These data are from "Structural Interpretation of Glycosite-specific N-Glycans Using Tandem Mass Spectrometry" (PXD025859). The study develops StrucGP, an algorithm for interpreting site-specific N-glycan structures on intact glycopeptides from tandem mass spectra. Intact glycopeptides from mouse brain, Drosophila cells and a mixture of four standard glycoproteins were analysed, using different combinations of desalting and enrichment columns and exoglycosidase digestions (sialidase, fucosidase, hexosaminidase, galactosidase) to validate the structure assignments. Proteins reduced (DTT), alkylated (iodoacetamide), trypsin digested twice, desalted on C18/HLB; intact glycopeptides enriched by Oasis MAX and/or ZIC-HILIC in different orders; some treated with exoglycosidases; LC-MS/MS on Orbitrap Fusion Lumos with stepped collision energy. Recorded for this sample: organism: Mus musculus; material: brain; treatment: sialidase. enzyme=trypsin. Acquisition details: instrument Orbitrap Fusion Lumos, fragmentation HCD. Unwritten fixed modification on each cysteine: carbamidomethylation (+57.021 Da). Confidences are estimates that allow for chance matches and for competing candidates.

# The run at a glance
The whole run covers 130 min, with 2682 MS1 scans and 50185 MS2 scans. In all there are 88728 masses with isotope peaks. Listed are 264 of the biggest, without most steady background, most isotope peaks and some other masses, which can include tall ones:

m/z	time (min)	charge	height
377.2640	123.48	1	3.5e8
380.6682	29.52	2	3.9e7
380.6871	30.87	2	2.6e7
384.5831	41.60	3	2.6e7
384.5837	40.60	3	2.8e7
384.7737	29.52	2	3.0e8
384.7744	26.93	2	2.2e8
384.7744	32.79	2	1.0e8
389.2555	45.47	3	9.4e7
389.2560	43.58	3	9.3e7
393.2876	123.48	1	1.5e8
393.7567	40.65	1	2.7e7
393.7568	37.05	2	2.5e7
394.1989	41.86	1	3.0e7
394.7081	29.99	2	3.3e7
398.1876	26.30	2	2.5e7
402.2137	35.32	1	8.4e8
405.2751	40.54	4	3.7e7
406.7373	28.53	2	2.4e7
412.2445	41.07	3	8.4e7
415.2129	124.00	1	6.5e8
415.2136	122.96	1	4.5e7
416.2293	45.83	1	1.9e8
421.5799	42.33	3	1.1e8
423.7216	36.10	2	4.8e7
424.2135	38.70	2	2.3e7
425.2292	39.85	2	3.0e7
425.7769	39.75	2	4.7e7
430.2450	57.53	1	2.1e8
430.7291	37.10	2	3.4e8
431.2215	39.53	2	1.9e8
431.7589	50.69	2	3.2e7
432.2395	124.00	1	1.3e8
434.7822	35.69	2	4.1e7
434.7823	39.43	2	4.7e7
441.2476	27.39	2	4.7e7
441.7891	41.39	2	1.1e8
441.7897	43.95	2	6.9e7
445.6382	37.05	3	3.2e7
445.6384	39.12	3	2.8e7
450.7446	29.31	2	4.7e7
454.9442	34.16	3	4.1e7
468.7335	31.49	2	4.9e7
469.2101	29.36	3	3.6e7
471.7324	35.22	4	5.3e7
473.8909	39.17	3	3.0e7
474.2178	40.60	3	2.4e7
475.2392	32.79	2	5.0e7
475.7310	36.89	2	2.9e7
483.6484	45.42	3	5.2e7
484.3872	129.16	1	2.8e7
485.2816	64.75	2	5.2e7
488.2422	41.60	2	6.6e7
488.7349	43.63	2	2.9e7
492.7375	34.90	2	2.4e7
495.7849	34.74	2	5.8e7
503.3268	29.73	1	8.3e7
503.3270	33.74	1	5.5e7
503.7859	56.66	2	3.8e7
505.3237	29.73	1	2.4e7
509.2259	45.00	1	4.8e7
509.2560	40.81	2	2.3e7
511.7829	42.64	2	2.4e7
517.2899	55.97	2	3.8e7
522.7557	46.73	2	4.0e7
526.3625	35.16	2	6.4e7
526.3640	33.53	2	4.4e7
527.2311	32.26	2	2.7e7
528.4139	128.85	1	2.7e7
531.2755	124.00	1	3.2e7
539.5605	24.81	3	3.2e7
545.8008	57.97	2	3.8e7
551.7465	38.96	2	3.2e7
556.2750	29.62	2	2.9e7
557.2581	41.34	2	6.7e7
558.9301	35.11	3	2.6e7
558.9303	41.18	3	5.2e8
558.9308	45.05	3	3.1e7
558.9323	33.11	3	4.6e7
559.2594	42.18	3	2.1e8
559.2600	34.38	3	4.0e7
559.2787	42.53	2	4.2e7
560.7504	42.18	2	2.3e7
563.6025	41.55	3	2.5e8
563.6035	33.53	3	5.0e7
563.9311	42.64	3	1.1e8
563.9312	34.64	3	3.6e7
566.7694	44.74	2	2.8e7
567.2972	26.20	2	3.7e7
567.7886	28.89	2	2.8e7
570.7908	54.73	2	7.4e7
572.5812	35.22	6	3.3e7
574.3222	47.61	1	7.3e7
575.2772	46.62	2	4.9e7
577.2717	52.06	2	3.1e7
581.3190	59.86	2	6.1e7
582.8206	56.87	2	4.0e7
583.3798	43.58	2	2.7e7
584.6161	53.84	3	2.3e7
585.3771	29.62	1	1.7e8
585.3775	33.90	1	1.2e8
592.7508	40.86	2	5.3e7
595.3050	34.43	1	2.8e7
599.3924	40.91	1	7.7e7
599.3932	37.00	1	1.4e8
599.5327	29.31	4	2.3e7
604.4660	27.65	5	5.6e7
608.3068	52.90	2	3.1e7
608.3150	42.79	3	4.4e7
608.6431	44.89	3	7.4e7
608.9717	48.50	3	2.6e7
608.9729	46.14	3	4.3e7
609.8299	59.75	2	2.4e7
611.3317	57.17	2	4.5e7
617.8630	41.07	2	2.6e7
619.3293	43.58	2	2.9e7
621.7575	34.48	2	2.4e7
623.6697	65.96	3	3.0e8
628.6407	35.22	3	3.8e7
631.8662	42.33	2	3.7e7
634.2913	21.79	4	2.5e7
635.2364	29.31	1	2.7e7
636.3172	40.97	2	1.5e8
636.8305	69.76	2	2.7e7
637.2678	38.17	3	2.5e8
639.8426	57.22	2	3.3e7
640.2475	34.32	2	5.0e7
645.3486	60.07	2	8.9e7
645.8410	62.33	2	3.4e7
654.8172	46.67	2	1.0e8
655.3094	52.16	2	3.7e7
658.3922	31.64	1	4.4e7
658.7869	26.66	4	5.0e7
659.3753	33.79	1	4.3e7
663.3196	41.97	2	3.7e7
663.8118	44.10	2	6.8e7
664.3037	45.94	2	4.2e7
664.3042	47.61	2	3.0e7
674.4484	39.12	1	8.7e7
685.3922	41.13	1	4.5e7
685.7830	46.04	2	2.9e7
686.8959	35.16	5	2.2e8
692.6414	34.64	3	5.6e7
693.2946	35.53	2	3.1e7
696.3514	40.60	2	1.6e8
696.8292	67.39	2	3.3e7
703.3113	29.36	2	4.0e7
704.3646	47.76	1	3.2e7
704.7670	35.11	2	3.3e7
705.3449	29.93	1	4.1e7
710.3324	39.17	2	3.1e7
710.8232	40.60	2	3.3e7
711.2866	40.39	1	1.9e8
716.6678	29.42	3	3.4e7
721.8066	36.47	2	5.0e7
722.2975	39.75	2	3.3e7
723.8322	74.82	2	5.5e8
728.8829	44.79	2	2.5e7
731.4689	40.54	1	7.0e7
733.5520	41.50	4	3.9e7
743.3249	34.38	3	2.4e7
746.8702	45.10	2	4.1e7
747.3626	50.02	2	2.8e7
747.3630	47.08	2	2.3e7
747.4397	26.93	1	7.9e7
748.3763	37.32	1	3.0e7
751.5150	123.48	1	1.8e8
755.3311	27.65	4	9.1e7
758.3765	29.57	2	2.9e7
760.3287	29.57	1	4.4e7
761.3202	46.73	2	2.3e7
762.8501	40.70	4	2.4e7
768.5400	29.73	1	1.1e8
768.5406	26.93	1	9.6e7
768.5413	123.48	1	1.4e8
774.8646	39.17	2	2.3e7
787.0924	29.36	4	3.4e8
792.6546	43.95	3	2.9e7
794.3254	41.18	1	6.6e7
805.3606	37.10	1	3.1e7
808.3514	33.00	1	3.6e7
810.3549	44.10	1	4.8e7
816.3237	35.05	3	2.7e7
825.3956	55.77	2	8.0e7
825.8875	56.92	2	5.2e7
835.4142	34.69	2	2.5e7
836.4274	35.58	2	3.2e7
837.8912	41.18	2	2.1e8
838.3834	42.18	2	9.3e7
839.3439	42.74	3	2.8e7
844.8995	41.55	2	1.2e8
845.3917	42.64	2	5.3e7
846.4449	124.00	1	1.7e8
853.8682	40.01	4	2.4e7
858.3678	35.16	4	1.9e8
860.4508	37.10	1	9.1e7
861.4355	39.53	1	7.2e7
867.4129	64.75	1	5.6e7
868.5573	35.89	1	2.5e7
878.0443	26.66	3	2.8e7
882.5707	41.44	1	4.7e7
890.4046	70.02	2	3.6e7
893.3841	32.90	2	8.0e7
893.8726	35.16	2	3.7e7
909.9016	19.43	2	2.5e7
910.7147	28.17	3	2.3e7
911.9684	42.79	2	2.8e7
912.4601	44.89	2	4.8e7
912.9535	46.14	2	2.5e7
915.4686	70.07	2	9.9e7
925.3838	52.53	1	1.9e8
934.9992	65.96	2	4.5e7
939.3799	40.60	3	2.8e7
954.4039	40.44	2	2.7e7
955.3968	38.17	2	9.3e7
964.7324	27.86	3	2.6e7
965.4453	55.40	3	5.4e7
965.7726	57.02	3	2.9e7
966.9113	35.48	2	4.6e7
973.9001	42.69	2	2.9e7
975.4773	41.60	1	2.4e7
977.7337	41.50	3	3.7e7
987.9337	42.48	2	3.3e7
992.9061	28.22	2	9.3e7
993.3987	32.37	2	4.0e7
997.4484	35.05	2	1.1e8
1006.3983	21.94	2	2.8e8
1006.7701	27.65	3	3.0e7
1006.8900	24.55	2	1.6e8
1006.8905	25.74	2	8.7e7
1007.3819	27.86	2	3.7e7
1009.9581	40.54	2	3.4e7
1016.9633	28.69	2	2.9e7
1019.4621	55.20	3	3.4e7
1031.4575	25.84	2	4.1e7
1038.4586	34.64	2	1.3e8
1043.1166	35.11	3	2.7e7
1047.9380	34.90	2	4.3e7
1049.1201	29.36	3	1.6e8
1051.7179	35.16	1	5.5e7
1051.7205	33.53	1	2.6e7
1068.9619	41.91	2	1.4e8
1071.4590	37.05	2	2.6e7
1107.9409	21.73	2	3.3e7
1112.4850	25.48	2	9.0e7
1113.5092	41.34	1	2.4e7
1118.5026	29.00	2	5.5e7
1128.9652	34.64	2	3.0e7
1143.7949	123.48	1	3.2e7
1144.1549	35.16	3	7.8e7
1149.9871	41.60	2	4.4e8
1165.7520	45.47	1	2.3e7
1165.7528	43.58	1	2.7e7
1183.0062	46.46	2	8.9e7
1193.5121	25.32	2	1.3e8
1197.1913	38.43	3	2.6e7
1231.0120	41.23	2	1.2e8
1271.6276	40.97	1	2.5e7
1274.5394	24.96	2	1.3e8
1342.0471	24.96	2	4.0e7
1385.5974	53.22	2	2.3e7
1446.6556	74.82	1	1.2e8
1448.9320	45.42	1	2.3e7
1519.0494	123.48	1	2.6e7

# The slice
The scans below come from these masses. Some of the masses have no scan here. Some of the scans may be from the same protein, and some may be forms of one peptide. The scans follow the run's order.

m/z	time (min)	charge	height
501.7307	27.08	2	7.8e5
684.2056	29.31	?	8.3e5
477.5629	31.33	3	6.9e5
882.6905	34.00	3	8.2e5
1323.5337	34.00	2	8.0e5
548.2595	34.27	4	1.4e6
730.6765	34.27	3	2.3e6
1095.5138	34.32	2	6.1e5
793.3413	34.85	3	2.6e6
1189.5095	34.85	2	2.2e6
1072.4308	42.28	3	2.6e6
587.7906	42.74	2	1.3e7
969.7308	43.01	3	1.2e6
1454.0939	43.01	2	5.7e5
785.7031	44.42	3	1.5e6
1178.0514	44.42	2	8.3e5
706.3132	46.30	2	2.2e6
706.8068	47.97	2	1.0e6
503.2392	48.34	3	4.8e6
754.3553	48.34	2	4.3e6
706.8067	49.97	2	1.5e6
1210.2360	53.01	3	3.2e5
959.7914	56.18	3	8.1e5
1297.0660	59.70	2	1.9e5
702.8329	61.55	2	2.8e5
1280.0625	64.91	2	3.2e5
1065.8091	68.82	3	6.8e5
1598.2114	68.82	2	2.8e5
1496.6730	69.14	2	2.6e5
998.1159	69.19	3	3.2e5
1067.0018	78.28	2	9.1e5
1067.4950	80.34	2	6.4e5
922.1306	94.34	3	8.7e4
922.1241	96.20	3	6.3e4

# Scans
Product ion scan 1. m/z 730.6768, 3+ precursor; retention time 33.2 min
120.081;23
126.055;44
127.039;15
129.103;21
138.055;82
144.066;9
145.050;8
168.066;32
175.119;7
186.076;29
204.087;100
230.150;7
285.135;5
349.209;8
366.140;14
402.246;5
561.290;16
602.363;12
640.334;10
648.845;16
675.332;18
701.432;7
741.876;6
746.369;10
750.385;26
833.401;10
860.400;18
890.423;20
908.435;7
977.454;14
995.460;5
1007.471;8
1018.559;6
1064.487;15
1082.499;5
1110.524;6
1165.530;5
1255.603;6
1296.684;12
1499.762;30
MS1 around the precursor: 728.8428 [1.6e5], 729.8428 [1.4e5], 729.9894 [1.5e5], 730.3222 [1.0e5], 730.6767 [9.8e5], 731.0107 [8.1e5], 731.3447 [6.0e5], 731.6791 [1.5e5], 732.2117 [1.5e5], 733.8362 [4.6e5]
Marked peaks: 204.087 is HexNAc, 138.055 is HexNAc fragment, 168.066 is HexNAc-2H2O, 1499.762 is Y1, 186.076 is HexNAc-H2O, 750.385 is Y1²⁺, 648.845 is Y0²⁺, 366.140 is HexHexNAc, 1296.684 is Y0, 602.363 is y5, 144.066 is HexNAc fragment, 701.432 is y6, 175.119 is y1, 402.246 is y3
Proposed peptides: {"WTGHN(+892.32)VTVVQR isolated at M+1": "probable"}

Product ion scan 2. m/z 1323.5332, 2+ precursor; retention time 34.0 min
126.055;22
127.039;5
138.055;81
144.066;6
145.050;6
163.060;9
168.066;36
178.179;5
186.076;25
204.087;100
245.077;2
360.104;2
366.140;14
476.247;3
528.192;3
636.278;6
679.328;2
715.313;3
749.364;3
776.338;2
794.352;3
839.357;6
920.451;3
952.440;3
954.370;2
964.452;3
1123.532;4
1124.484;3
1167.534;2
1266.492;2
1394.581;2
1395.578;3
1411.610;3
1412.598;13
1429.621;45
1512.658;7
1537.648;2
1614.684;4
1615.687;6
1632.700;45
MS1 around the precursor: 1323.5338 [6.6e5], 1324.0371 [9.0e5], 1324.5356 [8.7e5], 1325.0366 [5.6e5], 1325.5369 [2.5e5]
Marked peaks: 204.087 is HexNAc, 138.055 is HexNAc fragment, 1429.621 is Y0, 1632.700 is Y1, 168.066 is HexNAc-2H2O, 186.076 is HexNAc-H2O, 366.140 is HexHexNAc, 144.066 is HexNAc fragment, 636.278 is y5, 476.247 is y4, 715.313 is Y0²⁺, 749.364 is y6, 964.452 is y8, 794.352 is b7, 528.192 is Hex2HexNAc, 1124.484 is y9, 776.338 is b7-H2O, 1266.492 is b11-NH3
Proposed peptides: {"FGTCSQLCN(+1216.42)NTK": "probable"}

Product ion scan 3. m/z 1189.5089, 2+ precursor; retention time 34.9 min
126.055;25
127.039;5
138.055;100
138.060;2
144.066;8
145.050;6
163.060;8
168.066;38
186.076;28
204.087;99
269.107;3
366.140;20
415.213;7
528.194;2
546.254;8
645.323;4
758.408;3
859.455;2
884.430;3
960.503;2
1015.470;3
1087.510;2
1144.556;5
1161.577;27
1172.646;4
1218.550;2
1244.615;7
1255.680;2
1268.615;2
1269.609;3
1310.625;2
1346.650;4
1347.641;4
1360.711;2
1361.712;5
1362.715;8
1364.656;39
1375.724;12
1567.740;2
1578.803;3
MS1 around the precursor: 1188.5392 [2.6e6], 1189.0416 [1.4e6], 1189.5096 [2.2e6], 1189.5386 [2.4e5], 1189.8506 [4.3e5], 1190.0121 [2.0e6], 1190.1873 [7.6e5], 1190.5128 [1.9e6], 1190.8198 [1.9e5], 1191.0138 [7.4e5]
Marked peaks: 138.055 is HexNAc fragment, 204.087 is HexNAc, 1364.656 is Y1, 168.066 is HexNAc-2H2O, 186.076 is HexNAc-H2O, 1161.577 is Y0, 366.140 is HexHexNAc, 546.254 is y4, 144.066 is HexNAc fragment, 415.213 is y3, 645.323 is y5, 884.430 is b8, 1015.470 is b9, 269.107 is int. MH, 758.408 is y6, 960.503 is y8, 1567.740 is Y2, 859.455 is y7, 528.194 is Hex2HexNAc
Proposed peptides: {"N(+1216.42)STTLVMHMK": "probable"}

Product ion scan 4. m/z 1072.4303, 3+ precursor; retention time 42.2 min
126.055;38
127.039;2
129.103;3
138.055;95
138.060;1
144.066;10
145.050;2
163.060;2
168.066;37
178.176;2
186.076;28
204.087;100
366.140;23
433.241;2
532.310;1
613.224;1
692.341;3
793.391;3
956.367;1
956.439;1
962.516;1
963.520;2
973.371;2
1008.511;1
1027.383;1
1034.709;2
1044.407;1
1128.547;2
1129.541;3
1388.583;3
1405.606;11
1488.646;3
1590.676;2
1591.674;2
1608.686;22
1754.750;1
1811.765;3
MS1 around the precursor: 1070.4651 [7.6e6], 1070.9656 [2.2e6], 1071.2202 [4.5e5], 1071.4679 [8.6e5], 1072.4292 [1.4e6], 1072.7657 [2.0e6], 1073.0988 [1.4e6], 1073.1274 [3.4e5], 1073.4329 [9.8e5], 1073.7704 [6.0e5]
Marked peaks: 204.087 is HexNAc, 138.055 is HexNAc fragment, 168.066 is HexNAc-2H2O, 186.076 is HexNAc-H2O, 366.140 is HexHexNAc, 1608.686 is Y1, 1405.606 is Y0, 144.066 is HexNAc fragment, 1811.765 is Y2, 692.341 is y6, 129.103 is y1-H2O, 793.391 is y7, 433.241 is y4, 973.371 is b8, 1754.750 is Y1+Fuc, 956.439 is y8, 532.310 is y5, 1027.383 is b9-NH3, 1044.407 is b9, 613.224 is b5
Proposed peptides: {"DYGN(+1809.67)YTCVATNK": "probable"}

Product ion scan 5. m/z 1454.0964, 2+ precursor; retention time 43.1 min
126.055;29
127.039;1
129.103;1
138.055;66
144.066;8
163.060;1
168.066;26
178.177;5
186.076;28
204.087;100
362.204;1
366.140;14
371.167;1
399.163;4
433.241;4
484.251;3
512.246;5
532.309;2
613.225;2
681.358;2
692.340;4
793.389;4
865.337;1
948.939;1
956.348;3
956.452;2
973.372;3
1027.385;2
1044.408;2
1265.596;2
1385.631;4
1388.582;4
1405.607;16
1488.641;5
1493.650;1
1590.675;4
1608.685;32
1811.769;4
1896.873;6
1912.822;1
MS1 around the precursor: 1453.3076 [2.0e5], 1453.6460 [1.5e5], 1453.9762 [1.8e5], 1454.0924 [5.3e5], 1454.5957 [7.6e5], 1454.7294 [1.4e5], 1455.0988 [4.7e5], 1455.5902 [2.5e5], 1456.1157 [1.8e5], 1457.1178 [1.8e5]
Marked peaks: 204.087 is HexNAc, 138.055 is HexNAc fragment, 1608.685 is Y1, 186.076 is HexNAc-H2O, 168.066 is HexNAc-2H2O, 1405.607 is Y0, 366.140 is HexHexNAc, 144.066 is HexNAc fragment, 1811.769 is Y2, 692.340 is y6, 793.389 is y7, 433.241 is y4, 956.348 is b8-NH3, 973.372 is b8, 532.309 is y5, 1044.408 is b9, 1027.385 is b9-NH3, 956.452 is y8, 613.225 is b5, 362.204 is y3, 129.103 is y1-H2O
Proposed peptides: {"DYGNYTCVATNK with an N-glycan of about 1502 Da, composition not settled": "probable"}

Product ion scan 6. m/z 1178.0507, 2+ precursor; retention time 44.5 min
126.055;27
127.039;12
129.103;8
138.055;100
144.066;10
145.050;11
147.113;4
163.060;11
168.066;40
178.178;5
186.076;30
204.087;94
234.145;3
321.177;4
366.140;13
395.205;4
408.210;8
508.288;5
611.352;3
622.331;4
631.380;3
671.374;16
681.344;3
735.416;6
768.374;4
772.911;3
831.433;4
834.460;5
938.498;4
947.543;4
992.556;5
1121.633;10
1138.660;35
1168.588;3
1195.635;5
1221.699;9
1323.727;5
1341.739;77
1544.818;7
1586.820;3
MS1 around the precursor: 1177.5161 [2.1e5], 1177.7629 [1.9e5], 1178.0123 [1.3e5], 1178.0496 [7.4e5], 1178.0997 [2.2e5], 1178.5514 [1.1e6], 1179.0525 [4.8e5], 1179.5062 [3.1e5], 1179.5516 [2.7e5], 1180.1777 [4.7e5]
Marked peaks: 138.055 is HexNAc fragment, 204.087 is HexNAc, 1341.739 is Y1, 168.066 is HexNAc-2H2O, 1138.660 is Y0, 186.076 is HexNAc-H2O, 671.374 is Y1²⁺, 366.140 is HexHexNAc, 144.066 is HexNAc fragment, 129.103 is a2, 1544.818 is Y2, 735.416 is b7, 508.288 is b5, 992.556 is b10, 147.113 is y1, 395.205 is b4, 622.331 is b6, 772.911 is Y2²⁺, 631.380 is y6
Proposed peptides: {"GVTHLN(+1216.42)ISGLK": "probable"}

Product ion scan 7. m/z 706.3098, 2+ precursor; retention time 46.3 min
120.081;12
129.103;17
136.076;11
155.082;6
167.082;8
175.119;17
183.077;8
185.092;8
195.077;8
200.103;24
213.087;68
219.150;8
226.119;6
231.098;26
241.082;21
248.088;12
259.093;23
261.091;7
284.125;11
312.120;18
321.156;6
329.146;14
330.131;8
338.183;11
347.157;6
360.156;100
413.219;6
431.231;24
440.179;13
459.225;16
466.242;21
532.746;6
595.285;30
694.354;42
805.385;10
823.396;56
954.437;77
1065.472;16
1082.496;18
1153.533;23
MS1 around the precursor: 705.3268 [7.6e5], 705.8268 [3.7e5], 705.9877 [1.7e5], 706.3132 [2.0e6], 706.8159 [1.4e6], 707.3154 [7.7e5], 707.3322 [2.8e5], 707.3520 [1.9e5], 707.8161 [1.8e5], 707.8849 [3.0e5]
Marked peaks: 954.437 is y7, 823.396 is y6, 694.354 is y5, 595.285 is y4, 231.098 is a2, 200.103 is int. AQ, 259.093 is b2, 1153.533 is y9, 241.082 is b2-H2O, 466.242 is y3, 312.120 is b3-H2O, 1082.496 is y8, 175.119 is y1, 1065.472 is y8-NH3, 329.146 is int. EAQ, 440.179 is b4-H2O, 136.076 is Imm-Y, 338.183 is y2, 805.385 is y6-H2O, 330.131 is b3, 261.091 is int. ME, 321.156 is y2-NH3, 532.746 is y8-H2O²⁺
Proposed peptides: {"EEAQMEVEQYR": "probable"}

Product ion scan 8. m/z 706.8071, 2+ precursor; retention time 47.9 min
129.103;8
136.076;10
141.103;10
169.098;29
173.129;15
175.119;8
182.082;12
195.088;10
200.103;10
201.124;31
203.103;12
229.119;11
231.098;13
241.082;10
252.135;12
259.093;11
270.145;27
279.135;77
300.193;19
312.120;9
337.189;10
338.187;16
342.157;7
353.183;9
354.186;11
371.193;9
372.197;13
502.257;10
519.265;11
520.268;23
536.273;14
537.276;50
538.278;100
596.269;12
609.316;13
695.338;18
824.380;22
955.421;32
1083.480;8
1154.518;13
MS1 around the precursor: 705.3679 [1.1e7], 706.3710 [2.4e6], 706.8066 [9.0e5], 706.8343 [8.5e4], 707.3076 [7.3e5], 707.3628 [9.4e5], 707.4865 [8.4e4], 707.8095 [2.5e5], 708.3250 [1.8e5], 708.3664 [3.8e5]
Relative to scan 7, this peptide measures about 0.99 Da heavier. The peaks in common include that scan's b2, y1 and y2. Shifted by that mass: scan 7's y4 to 596.269, y5 to 695.338, y6 to 824.380, y7 to 955.421, y8 to 1083.480.
Marked peaks: 955.421 is y7, 824.380 is y6, 695.338 is y5, 338.187 is y2, 1154.518 is y9, 231.098 is a2, 596.269 is y4, 259.093 is b2, 241.082 is b2-H2O, 136.076 is Imm-Y, 312.120 is b3-H2O, 1083.480 is y8, 175.119 is y1
Proposed peptides: {"EEAQMEVEQ(+0.98)YR": "secure"}

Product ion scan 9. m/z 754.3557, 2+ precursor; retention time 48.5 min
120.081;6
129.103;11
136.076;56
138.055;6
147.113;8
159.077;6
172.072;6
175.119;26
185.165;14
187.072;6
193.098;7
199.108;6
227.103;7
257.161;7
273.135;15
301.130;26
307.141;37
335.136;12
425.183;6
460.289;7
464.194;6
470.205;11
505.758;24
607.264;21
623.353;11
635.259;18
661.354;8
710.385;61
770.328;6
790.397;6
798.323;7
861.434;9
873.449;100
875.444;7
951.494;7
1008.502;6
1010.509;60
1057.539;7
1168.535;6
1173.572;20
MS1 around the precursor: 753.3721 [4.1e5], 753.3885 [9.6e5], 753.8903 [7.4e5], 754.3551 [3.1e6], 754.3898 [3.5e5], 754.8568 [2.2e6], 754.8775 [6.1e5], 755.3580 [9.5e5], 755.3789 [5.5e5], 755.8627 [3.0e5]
Marked peaks: 873.449 is y7, 710.385 is y6, 1010.509 is y8, 136.076 is Imm-Y, 307.141 is a4, 175.119 is y1, 301.130 is int. YH, 505.758 is y8²⁺, 607.264 is a6, 1173.572 is y9, 635.259 is b6, 273.135 is int. YH-CO, 335.136 is b4, 623.353 is y5, 257.161 is y2-NH3, 460.289 is y4, 798.323 is b7, 770.328 is a7, 464.194 is int. YYH, 172.072 is b3
Proposed peptides: {"GGGYYHYSYSVVR": "secure"}

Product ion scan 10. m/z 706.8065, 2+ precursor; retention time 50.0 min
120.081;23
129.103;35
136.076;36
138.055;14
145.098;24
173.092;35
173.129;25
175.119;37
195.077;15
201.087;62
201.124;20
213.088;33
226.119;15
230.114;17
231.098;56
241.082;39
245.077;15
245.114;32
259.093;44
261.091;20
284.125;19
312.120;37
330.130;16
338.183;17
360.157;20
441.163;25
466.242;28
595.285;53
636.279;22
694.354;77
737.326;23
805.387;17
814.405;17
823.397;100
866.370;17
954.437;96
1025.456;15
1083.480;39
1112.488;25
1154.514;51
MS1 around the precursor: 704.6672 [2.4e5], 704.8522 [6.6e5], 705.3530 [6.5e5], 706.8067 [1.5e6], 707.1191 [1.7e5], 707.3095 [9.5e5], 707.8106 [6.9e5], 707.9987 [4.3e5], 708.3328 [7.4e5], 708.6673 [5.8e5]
Same precursor as scan 8, but 2 min later. A modification may sit on another residue here, which would move the fragments between the two sites. Shared peaks include that scan's b2, y1, y2, y8 and y9.
Marked peaks: 823.397 is y6, 954.437 is y7, 694.354 is y5, 201.087 is int. EA, 231.098 is a2, 595.285 is y4, 1154.514 is y9, 259.093 is b2, 1083.480 is y8, 241.082 is b2-H2O, 175.119 is y1, 312.120 is b3-H2O, 136.076 is Imm-Y, 173.092 is int. EA-CO, 466.242 is y3, 441.163 is b4-H2O, 261.091 is int. Q(+0.98)M, 360.157 is int. MEV, 338.183 is y2, 805.387 is y6-H2O, 330.130 is b3
Proposed peptides: {"EEAQ(+0.98)MEVEQYR": "secure"}

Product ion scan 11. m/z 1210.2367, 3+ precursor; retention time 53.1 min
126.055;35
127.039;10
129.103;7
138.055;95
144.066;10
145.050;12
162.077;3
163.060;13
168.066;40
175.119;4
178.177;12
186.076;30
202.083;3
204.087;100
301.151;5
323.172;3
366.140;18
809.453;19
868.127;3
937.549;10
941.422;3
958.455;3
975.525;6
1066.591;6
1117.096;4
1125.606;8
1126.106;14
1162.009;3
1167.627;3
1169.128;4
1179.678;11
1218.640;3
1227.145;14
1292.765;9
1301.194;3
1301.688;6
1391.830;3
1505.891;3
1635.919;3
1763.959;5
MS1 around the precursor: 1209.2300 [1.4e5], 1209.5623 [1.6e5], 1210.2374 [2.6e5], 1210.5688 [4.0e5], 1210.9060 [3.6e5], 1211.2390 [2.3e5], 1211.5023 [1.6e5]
Marked peaks: 204.087 is HexNAc, 138.055 is HexNAc fragment, 168.066 is HexNAc-2H2O, 186.076 is HexNAc-H2O, 809.453 is y7, 366.140 is HexHexNAc, 1227.145 is Y1²⁺, 1126.106 is Y0²⁺ iso1, 1179.678 is y10, 144.066 is HexNAc fragment, 937.549 is y8, 1292.765 is y11, 1125.606 is Y0²⁺, 129.103 is y1-H2O, 1066.591 is y9, 975.525 is y17²⁺, 301.151 is b3, 1763.959 is y15, 958.455 is b9, 941.422 is b9-NH3, 202.083 is b2, 1391.830 is y12
Proposed peptides: {"SN(+1378.48)VSVEENVILEKPSHVELK": "probable"}

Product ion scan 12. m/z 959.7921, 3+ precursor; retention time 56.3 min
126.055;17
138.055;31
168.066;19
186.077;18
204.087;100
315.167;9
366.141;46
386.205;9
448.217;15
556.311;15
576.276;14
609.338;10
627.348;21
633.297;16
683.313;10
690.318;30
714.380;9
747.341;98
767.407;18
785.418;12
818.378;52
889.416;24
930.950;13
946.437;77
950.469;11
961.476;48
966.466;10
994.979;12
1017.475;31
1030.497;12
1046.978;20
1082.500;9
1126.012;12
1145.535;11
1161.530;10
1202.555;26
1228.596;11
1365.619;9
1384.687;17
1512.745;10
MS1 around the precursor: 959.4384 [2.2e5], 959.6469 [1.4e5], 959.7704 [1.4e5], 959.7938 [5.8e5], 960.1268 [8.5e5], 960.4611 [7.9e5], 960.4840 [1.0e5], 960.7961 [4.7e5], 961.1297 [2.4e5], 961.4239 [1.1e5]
Marked peaks: -
Proposed peptides: none found

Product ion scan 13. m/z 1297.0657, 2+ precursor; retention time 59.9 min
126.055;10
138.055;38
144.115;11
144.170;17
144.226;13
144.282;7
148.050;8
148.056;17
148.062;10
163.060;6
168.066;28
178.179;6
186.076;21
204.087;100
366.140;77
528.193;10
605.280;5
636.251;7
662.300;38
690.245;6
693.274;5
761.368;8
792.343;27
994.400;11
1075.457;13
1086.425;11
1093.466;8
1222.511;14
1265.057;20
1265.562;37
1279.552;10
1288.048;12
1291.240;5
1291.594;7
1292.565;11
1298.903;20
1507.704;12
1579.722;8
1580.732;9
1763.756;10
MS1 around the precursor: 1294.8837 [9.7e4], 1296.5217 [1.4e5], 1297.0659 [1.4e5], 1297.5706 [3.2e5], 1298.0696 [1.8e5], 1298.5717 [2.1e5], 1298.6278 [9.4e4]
Marked peaks: 1265.562 is precursor-CH4SO²⁺ iso1, 1265.057 is precursor-CH4SO²⁺, 1288.048 is precursor-H2O²⁺, 1507.704 is y13, 1086.425 is b10
Proposed peptides: {"YVVSM(+15.99)GSCAN(+0.98)GGGYYHYSYSVVR": "uncertain"}

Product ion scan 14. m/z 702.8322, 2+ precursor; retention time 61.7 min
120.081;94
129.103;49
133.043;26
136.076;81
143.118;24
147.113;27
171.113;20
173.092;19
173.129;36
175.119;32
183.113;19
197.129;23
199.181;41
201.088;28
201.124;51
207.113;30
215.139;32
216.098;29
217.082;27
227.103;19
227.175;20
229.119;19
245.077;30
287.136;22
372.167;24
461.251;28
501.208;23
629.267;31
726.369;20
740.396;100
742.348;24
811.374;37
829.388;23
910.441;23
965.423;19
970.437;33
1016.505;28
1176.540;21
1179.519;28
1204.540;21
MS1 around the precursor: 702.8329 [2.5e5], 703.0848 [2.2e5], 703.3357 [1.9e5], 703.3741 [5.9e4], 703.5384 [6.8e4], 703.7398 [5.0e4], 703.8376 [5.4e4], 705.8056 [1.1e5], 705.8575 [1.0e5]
Marked peaks: 120.081 is Imm-F, 136.076 is Imm-Y, 201.124 is b2, 129.103 is y1-H2O, 173.129 is a2, 970.437 is y8, 147.113 is y1, 1204.540 is y10, 726.369 is y6, 183.113 is b2-H2O
Proposed peptides: {"LSSFDEYSSELK": "favoured"}

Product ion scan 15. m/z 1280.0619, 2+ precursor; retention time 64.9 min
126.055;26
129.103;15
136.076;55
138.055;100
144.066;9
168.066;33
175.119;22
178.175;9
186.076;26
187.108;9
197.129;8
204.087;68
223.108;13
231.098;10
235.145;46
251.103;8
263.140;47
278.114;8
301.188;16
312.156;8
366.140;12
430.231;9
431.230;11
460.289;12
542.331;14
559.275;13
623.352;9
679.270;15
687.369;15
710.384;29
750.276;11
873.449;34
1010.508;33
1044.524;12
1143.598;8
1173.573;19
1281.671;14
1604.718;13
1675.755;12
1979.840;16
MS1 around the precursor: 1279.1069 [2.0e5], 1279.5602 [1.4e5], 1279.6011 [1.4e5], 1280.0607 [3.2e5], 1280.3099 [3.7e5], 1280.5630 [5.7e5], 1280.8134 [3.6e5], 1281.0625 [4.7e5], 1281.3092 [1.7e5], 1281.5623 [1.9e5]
Relative to scan 9, the neutral mass is about 1051.41 Da heavier. The peaks in common include scan 9's y1, y4, y5, y6, y7, y8 and y9.
Marked peaks: 136.076 is Imm-Y, 263.140 is b2, 235.145 is a2, 873.449 is y7, 1010.508 is y8, 710.384 is y6, 175.119 is y1, 1173.573 is y9, 1979.840 is y18, 223.108 is int. YS-CO, 1604.718 is y14, 460.289 is y4, 1675.755 is y15, 431.230 is b4-H2O, 623.352 is y5, 187.108 is int. VS, 278.114 is int. GGY, 251.103 is int. YS
Proposed peptides: {"YVVSMGSCAN(-17.03)GGGYYHYSYSVVR": "favoured"}

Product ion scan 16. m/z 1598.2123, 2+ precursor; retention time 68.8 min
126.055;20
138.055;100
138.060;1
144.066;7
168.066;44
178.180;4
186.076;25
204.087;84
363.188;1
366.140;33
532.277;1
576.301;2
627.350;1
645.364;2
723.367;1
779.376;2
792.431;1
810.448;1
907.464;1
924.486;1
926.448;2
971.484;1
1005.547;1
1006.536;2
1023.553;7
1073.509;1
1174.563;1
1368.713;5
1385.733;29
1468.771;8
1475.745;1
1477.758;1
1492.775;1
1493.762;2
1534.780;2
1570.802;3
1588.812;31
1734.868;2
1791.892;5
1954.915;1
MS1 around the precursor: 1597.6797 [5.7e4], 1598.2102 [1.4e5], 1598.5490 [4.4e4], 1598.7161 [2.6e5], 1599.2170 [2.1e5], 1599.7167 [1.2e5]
Marked peaks: 138.055 is HexNAc fragment, 204.087 is HexNAc, 168.066 is HexNAc-2H2O, 366.140 is HexHexNAc, 1588.812 is Y1, 1385.733 is Y0, 186.076 is HexNAc-H2O, 144.066 is HexNAc fragment, 1023.553 is b9, 1791.892 is Y2, 1734.868 is Y1+Fuc, 576.301 is y5, 1006.536 is b9-NH3, 645.364 is b6-H2O, 1005.547 is b9-H2O, 363.188 is y3, 924.486 is b8, 792.431 is b7-H2O, 907.464 is b8-NH3, 723.367 is y6, 971.484 is y8, 810.448 is b7
Proposed peptides: {"LSTLTFFN(+1809.67)VSEK": "probable"}

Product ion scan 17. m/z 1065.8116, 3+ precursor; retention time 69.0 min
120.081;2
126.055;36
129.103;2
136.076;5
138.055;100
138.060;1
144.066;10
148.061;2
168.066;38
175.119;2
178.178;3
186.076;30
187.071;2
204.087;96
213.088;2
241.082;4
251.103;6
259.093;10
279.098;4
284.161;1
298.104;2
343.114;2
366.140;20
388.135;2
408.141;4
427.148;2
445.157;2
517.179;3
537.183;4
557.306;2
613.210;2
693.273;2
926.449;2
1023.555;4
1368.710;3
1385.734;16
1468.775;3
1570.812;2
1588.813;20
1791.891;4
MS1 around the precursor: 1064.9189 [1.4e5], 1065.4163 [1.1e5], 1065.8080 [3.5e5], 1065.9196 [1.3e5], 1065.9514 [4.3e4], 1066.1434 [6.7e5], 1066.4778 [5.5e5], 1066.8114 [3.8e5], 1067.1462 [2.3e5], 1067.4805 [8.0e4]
Marked peaks: -
Proposed peptides: unidentified

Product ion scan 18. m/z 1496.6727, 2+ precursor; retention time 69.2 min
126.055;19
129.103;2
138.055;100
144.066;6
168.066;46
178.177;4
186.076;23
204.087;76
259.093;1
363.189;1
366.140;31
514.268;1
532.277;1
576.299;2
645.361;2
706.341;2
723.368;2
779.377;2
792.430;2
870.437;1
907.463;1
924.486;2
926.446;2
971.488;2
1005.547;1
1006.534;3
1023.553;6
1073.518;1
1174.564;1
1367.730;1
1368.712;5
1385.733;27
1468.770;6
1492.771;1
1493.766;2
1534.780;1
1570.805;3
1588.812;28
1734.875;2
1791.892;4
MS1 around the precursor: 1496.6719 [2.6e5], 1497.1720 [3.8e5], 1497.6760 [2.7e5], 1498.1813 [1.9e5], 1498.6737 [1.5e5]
Marked peaks: 138.055 is HexNAc fragment, 204.087 is HexNAc, 168.066 is HexNAc-2H2O, 366.140 is HexHexNAc, 1588.812 is Y1, 1385.733 is Y0, 186.076 is HexNAc-H2O, 1023.553 is b9, 144.066 is HexNAc fragment, 1791.892 is Y2, 1006.534 is b9-NH3, 576.299 is y5, 723.368 is y6, 924.486 is b8, 706.341 is y6-NH3, 645.361 is b6-H2O, 971.488 is y8, 792.430 is b7-H2O, 1734.875 is Y1+Fuc, 129.103 is y1-H2O, 363.189 is y3, 1005.547 is b9-H2O, 870.437 is y7, 907.463 is b8-NH3
Proposed peptides: {"LSTLTFFN(+1606.59)VSEK": "probable"}

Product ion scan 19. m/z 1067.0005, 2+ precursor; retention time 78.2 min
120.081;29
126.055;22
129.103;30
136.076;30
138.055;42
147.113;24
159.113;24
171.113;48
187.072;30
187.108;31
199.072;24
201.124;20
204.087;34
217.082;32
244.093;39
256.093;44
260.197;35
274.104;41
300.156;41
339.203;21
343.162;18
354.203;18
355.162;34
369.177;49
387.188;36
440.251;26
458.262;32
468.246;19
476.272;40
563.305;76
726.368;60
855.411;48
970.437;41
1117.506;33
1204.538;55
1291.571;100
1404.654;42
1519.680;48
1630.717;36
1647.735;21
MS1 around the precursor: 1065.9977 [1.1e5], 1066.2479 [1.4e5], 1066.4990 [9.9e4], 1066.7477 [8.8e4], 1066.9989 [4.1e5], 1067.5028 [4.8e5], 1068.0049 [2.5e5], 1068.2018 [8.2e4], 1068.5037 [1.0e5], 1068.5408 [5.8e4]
Marked peaks: 1291.571 is y11, 563.305 is y5, 726.368 is y6, 1204.538 is y10, 369.177 is b4-H2O, 171.113 is b2, 855.411 is y7, 1519.680 is y13, 256.093 is int. GES-H2O, 1404.654 is y12, 970.437 is y8, 300.156 is b3, 274.104 is int. GES, 476.272 is y4, 244.093 is int. QD, 387.188 is b4, 1630.717 is y14-NH3, 260.197 is y2, 1117.506 is y9, 458.262 is y4-H2O, 217.082 is int. ES, 187.108 is int. SV, 129.103 is y1-H2O, 187.072 is int. GE, 136.076 is Imm-Y, 120.081 is Imm-F, 147.113 is y1, 199.072 is int. ES-H2O, 159.113 is int. SV-CO, 1647.735 is y14, 201.124 is int. LS, 468.246 is b5-H2O, 343.162 is int. VQD
Proposed peptides: {"LGESVQDLSSFDEYSSELK": "secure"}

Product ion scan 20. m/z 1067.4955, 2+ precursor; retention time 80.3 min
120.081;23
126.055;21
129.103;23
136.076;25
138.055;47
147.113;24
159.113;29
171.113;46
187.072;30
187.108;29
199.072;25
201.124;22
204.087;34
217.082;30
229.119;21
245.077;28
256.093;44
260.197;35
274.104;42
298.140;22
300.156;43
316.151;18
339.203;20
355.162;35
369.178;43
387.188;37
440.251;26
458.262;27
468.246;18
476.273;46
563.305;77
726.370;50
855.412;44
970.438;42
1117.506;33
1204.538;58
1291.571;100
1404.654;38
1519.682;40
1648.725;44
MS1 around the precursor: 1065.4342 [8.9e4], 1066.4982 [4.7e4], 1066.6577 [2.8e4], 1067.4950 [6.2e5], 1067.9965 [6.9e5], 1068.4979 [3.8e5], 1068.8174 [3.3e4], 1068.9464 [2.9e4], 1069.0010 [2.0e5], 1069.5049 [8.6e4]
Against scan 19, the neutral mass is about 0.99 Da heavier. Recurring here: that scan's y6, y7, y8, y9, y10, y11, y12 and y13. Moved by the same mass: that scan's y14 to 1648.725.
Marked peaks: 1291.571 is y11, 563.305 is y5, 1204.538 is y10, 726.370 is y6, 171.113 is b2, 476.273 is y4, 256.093 is int. GES-H2O, 1648.725 is y14, 855.412 is y7, 369.178 is b4-H2O, 300.156 is b3, 970.438 is y8, 274.104 is int. GES, 1519.682 is y13, 1404.654 is y12, 387.188 is b4, 260.197 is y2, 1117.506 is y9, 187.072 is int. GE, 217.082 is int. ES, 159.113 is int. SV-CO, 187.108 is int. SV, 245.077 is int. Q(+0.98)D, 458.262 is y4-H2O, 136.076 is Imm-Y, 199.072 is int. ES-H2O, 147.113 is y1, 129.103 is y1-H2O, 120.081 is Imm-F, 298.140 is int. ESV-H2O, 201.124 is int. LS, 229.119 is int. VQ(+0.98), 468.246 is b5-H2O, 316.151 is int. ESV
Proposed peptides: {"LGESVQ(+0.98)DLSSFDEYSSELK": "secure"}

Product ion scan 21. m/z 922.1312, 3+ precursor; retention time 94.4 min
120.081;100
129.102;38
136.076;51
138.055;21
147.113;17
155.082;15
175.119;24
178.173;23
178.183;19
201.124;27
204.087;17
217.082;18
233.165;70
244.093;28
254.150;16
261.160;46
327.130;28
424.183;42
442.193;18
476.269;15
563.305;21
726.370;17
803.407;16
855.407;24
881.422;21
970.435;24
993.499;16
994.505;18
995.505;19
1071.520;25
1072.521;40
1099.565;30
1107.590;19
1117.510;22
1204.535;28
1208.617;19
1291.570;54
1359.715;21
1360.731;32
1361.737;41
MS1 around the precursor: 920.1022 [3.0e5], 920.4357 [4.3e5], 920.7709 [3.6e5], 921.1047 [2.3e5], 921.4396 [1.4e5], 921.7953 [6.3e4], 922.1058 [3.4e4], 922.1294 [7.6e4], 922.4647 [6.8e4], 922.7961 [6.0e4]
Marked peaks: 120.081 is Imm-F, 233.165 is a2, 1291.570 is y11, 136.076 is Imm-Y, 261.160 is b2, 129.102 is y1-H2O, 1204.535 is y10, 244.093 is int. QD, 201.124 is int. LS, 970.435 is y8, 855.407 is y7, 1117.510 is y9, 1359.715 is b12, 563.305 is y5, 217.082 is int. ES, 726.370 is y6, 147.113 is y1, 476.269 is y4
Proposed peptides: {"FLLEKLGESVQDLSSFDEYSSELK isolated at M+1": "probable"}

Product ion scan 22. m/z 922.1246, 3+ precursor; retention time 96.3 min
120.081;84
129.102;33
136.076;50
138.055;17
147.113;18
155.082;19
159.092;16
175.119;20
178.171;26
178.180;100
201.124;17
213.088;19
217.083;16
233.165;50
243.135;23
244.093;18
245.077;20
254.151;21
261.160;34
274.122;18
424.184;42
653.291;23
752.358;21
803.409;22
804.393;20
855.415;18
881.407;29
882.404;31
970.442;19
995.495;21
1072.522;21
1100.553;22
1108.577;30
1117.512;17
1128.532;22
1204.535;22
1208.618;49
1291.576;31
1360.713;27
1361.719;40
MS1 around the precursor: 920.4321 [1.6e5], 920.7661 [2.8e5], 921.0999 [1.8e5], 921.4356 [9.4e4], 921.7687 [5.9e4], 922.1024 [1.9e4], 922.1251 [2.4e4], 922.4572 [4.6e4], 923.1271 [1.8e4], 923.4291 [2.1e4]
Against scan 20, this peptide measures about 630.38 Da heavier. Shared peaks include that scan's y1, y7, y8, y9, y10 and y11.
Marked peaks: 120.081 is Imm-F, 233.165 is a2, 136.076 is Imm-Y, 1361.719 is b12 iso1, 261.160 is b2, 129.102 is y1-H2O, 1291.576 is y11, 1360.713 is b12, 1204.535 is y10, 970.442 is y8, 855.415 is y7, 147.113 is y1, 1117.512 is y9
Proposed peptides: {"FLLEKLGESVQ(+0.98)DLSSFDEYSSELK": "probable"}

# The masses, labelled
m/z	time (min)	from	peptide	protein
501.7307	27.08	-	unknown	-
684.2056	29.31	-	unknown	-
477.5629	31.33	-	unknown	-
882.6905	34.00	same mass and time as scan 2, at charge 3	FGTCSQLCN(+1216.42)NTK	Lrp1
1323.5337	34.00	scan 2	FGTCSQLCN(+1216.42)NTK	Lrp1
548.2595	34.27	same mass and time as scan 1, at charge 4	WTGHN(+892.32)VTVVQR isolated at M+1	Lrp1
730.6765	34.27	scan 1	WTGHN(+892.32)VTVVQR isolated at M+1	Lrp1
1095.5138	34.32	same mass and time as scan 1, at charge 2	WTGHN(+892.32)VTVVQR isolated at M+1	Lrp1
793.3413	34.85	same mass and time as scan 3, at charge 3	N(+1216.42)STTLVMHMK	Lrp1
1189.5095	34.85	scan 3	N(+1216.42)STTLVMHMK	Lrp1
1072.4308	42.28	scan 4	DYGN(+1809.67)YTCVATNK	OPCML
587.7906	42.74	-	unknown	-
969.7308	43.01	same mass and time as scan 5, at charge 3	DYGNYTCVATNK plus an N-glycan near 1502 Da; its composition is open	OPCML
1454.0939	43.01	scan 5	DYGNYTCVATNK with an N-glycan of about 1502 Da, composition not settled	OPCML
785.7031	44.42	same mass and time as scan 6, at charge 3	GVTHLN(+1216.42)ISGLK	Lrp1
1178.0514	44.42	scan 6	GVTHLN(+1216.42)ISGLK	Lrp1
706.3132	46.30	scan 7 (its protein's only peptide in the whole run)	EEAQMEVEQYR	Atp6v1g2 (rests on one peptide)
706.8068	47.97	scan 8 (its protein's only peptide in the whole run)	EEAQMEVEQ(+0.98)YR	Atp6v1g2 (rests on one peptide)
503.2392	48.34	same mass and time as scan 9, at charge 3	GGGYYHYSYSVVR	Ndufs7
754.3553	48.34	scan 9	GGGYYHYSYSVVR	Ndufs7
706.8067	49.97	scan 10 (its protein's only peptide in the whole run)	EEAQ(+0.98)MEVEQYR	Atp6v1g2 (rests on one peptide)
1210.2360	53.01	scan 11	SN(+1378.48)VSVEENVILEKPSHVELK	Emb
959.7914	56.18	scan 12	unknown	-
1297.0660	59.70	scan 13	YVVSM(+15.99)GSCAN(+0.98)GGGYYHYSYSVVR (only a guess)	Ndufs7, if the peptide is right
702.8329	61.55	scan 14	LSSFDEYSSELK (uncertain)	Atp6v1h, if the peptide is right
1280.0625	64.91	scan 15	YVVSMGSCAN(-17.03)GGGYYHYSYSVVR (uncertain)	Ndufs7, if the peptide is right
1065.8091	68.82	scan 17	unknown	-
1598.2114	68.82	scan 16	LSTLTFFN(+1809.67)VSEK	OPCML
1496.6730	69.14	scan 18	LSTLTFFN(+1606.59)VSEK	OPCML
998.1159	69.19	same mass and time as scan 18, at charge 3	LSTLTFFN(+1606.59)VSEK	OPCML
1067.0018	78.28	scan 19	LGESVQDLSSFDEYSSELK	Atp6v1h
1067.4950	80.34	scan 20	LGESVQ(+0.98)DLSSFDEYSSELK	Atp6v1h
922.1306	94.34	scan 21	FLLEKLGESVQDLSSFDEYSSELK isolated at M+1	Atp6v1h
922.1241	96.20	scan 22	FLLEKLGESVQ(+0.98)DLSSFDEYSSELK	Atp6v1h

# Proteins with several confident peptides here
- Scans 1, 2, 3 and 6: 4 peptides of Prolow-density lipoprotein receptor-related protein 1 (Lrp1, Q91ZX7). These scans cover residues 1508-1518, 1826-1835, 3832-3843 and 3949-3959 of its 4545 residues.
- Scans 4, 5, 16 and 18: 2 peptides of Opioid-binding protein/cell adhesion molecule (OPCML, P11834, Bos taurus). These scans cover residues 278-301 of its 345 residues.
- Scans 19, 20, 21 and 22: 2 peptides of V-type proton ATPase subunit H (Atp6v1h, Q8BVE3). These scans cover residues 337-360 of its 483 residues. Scan 14 may belong here too.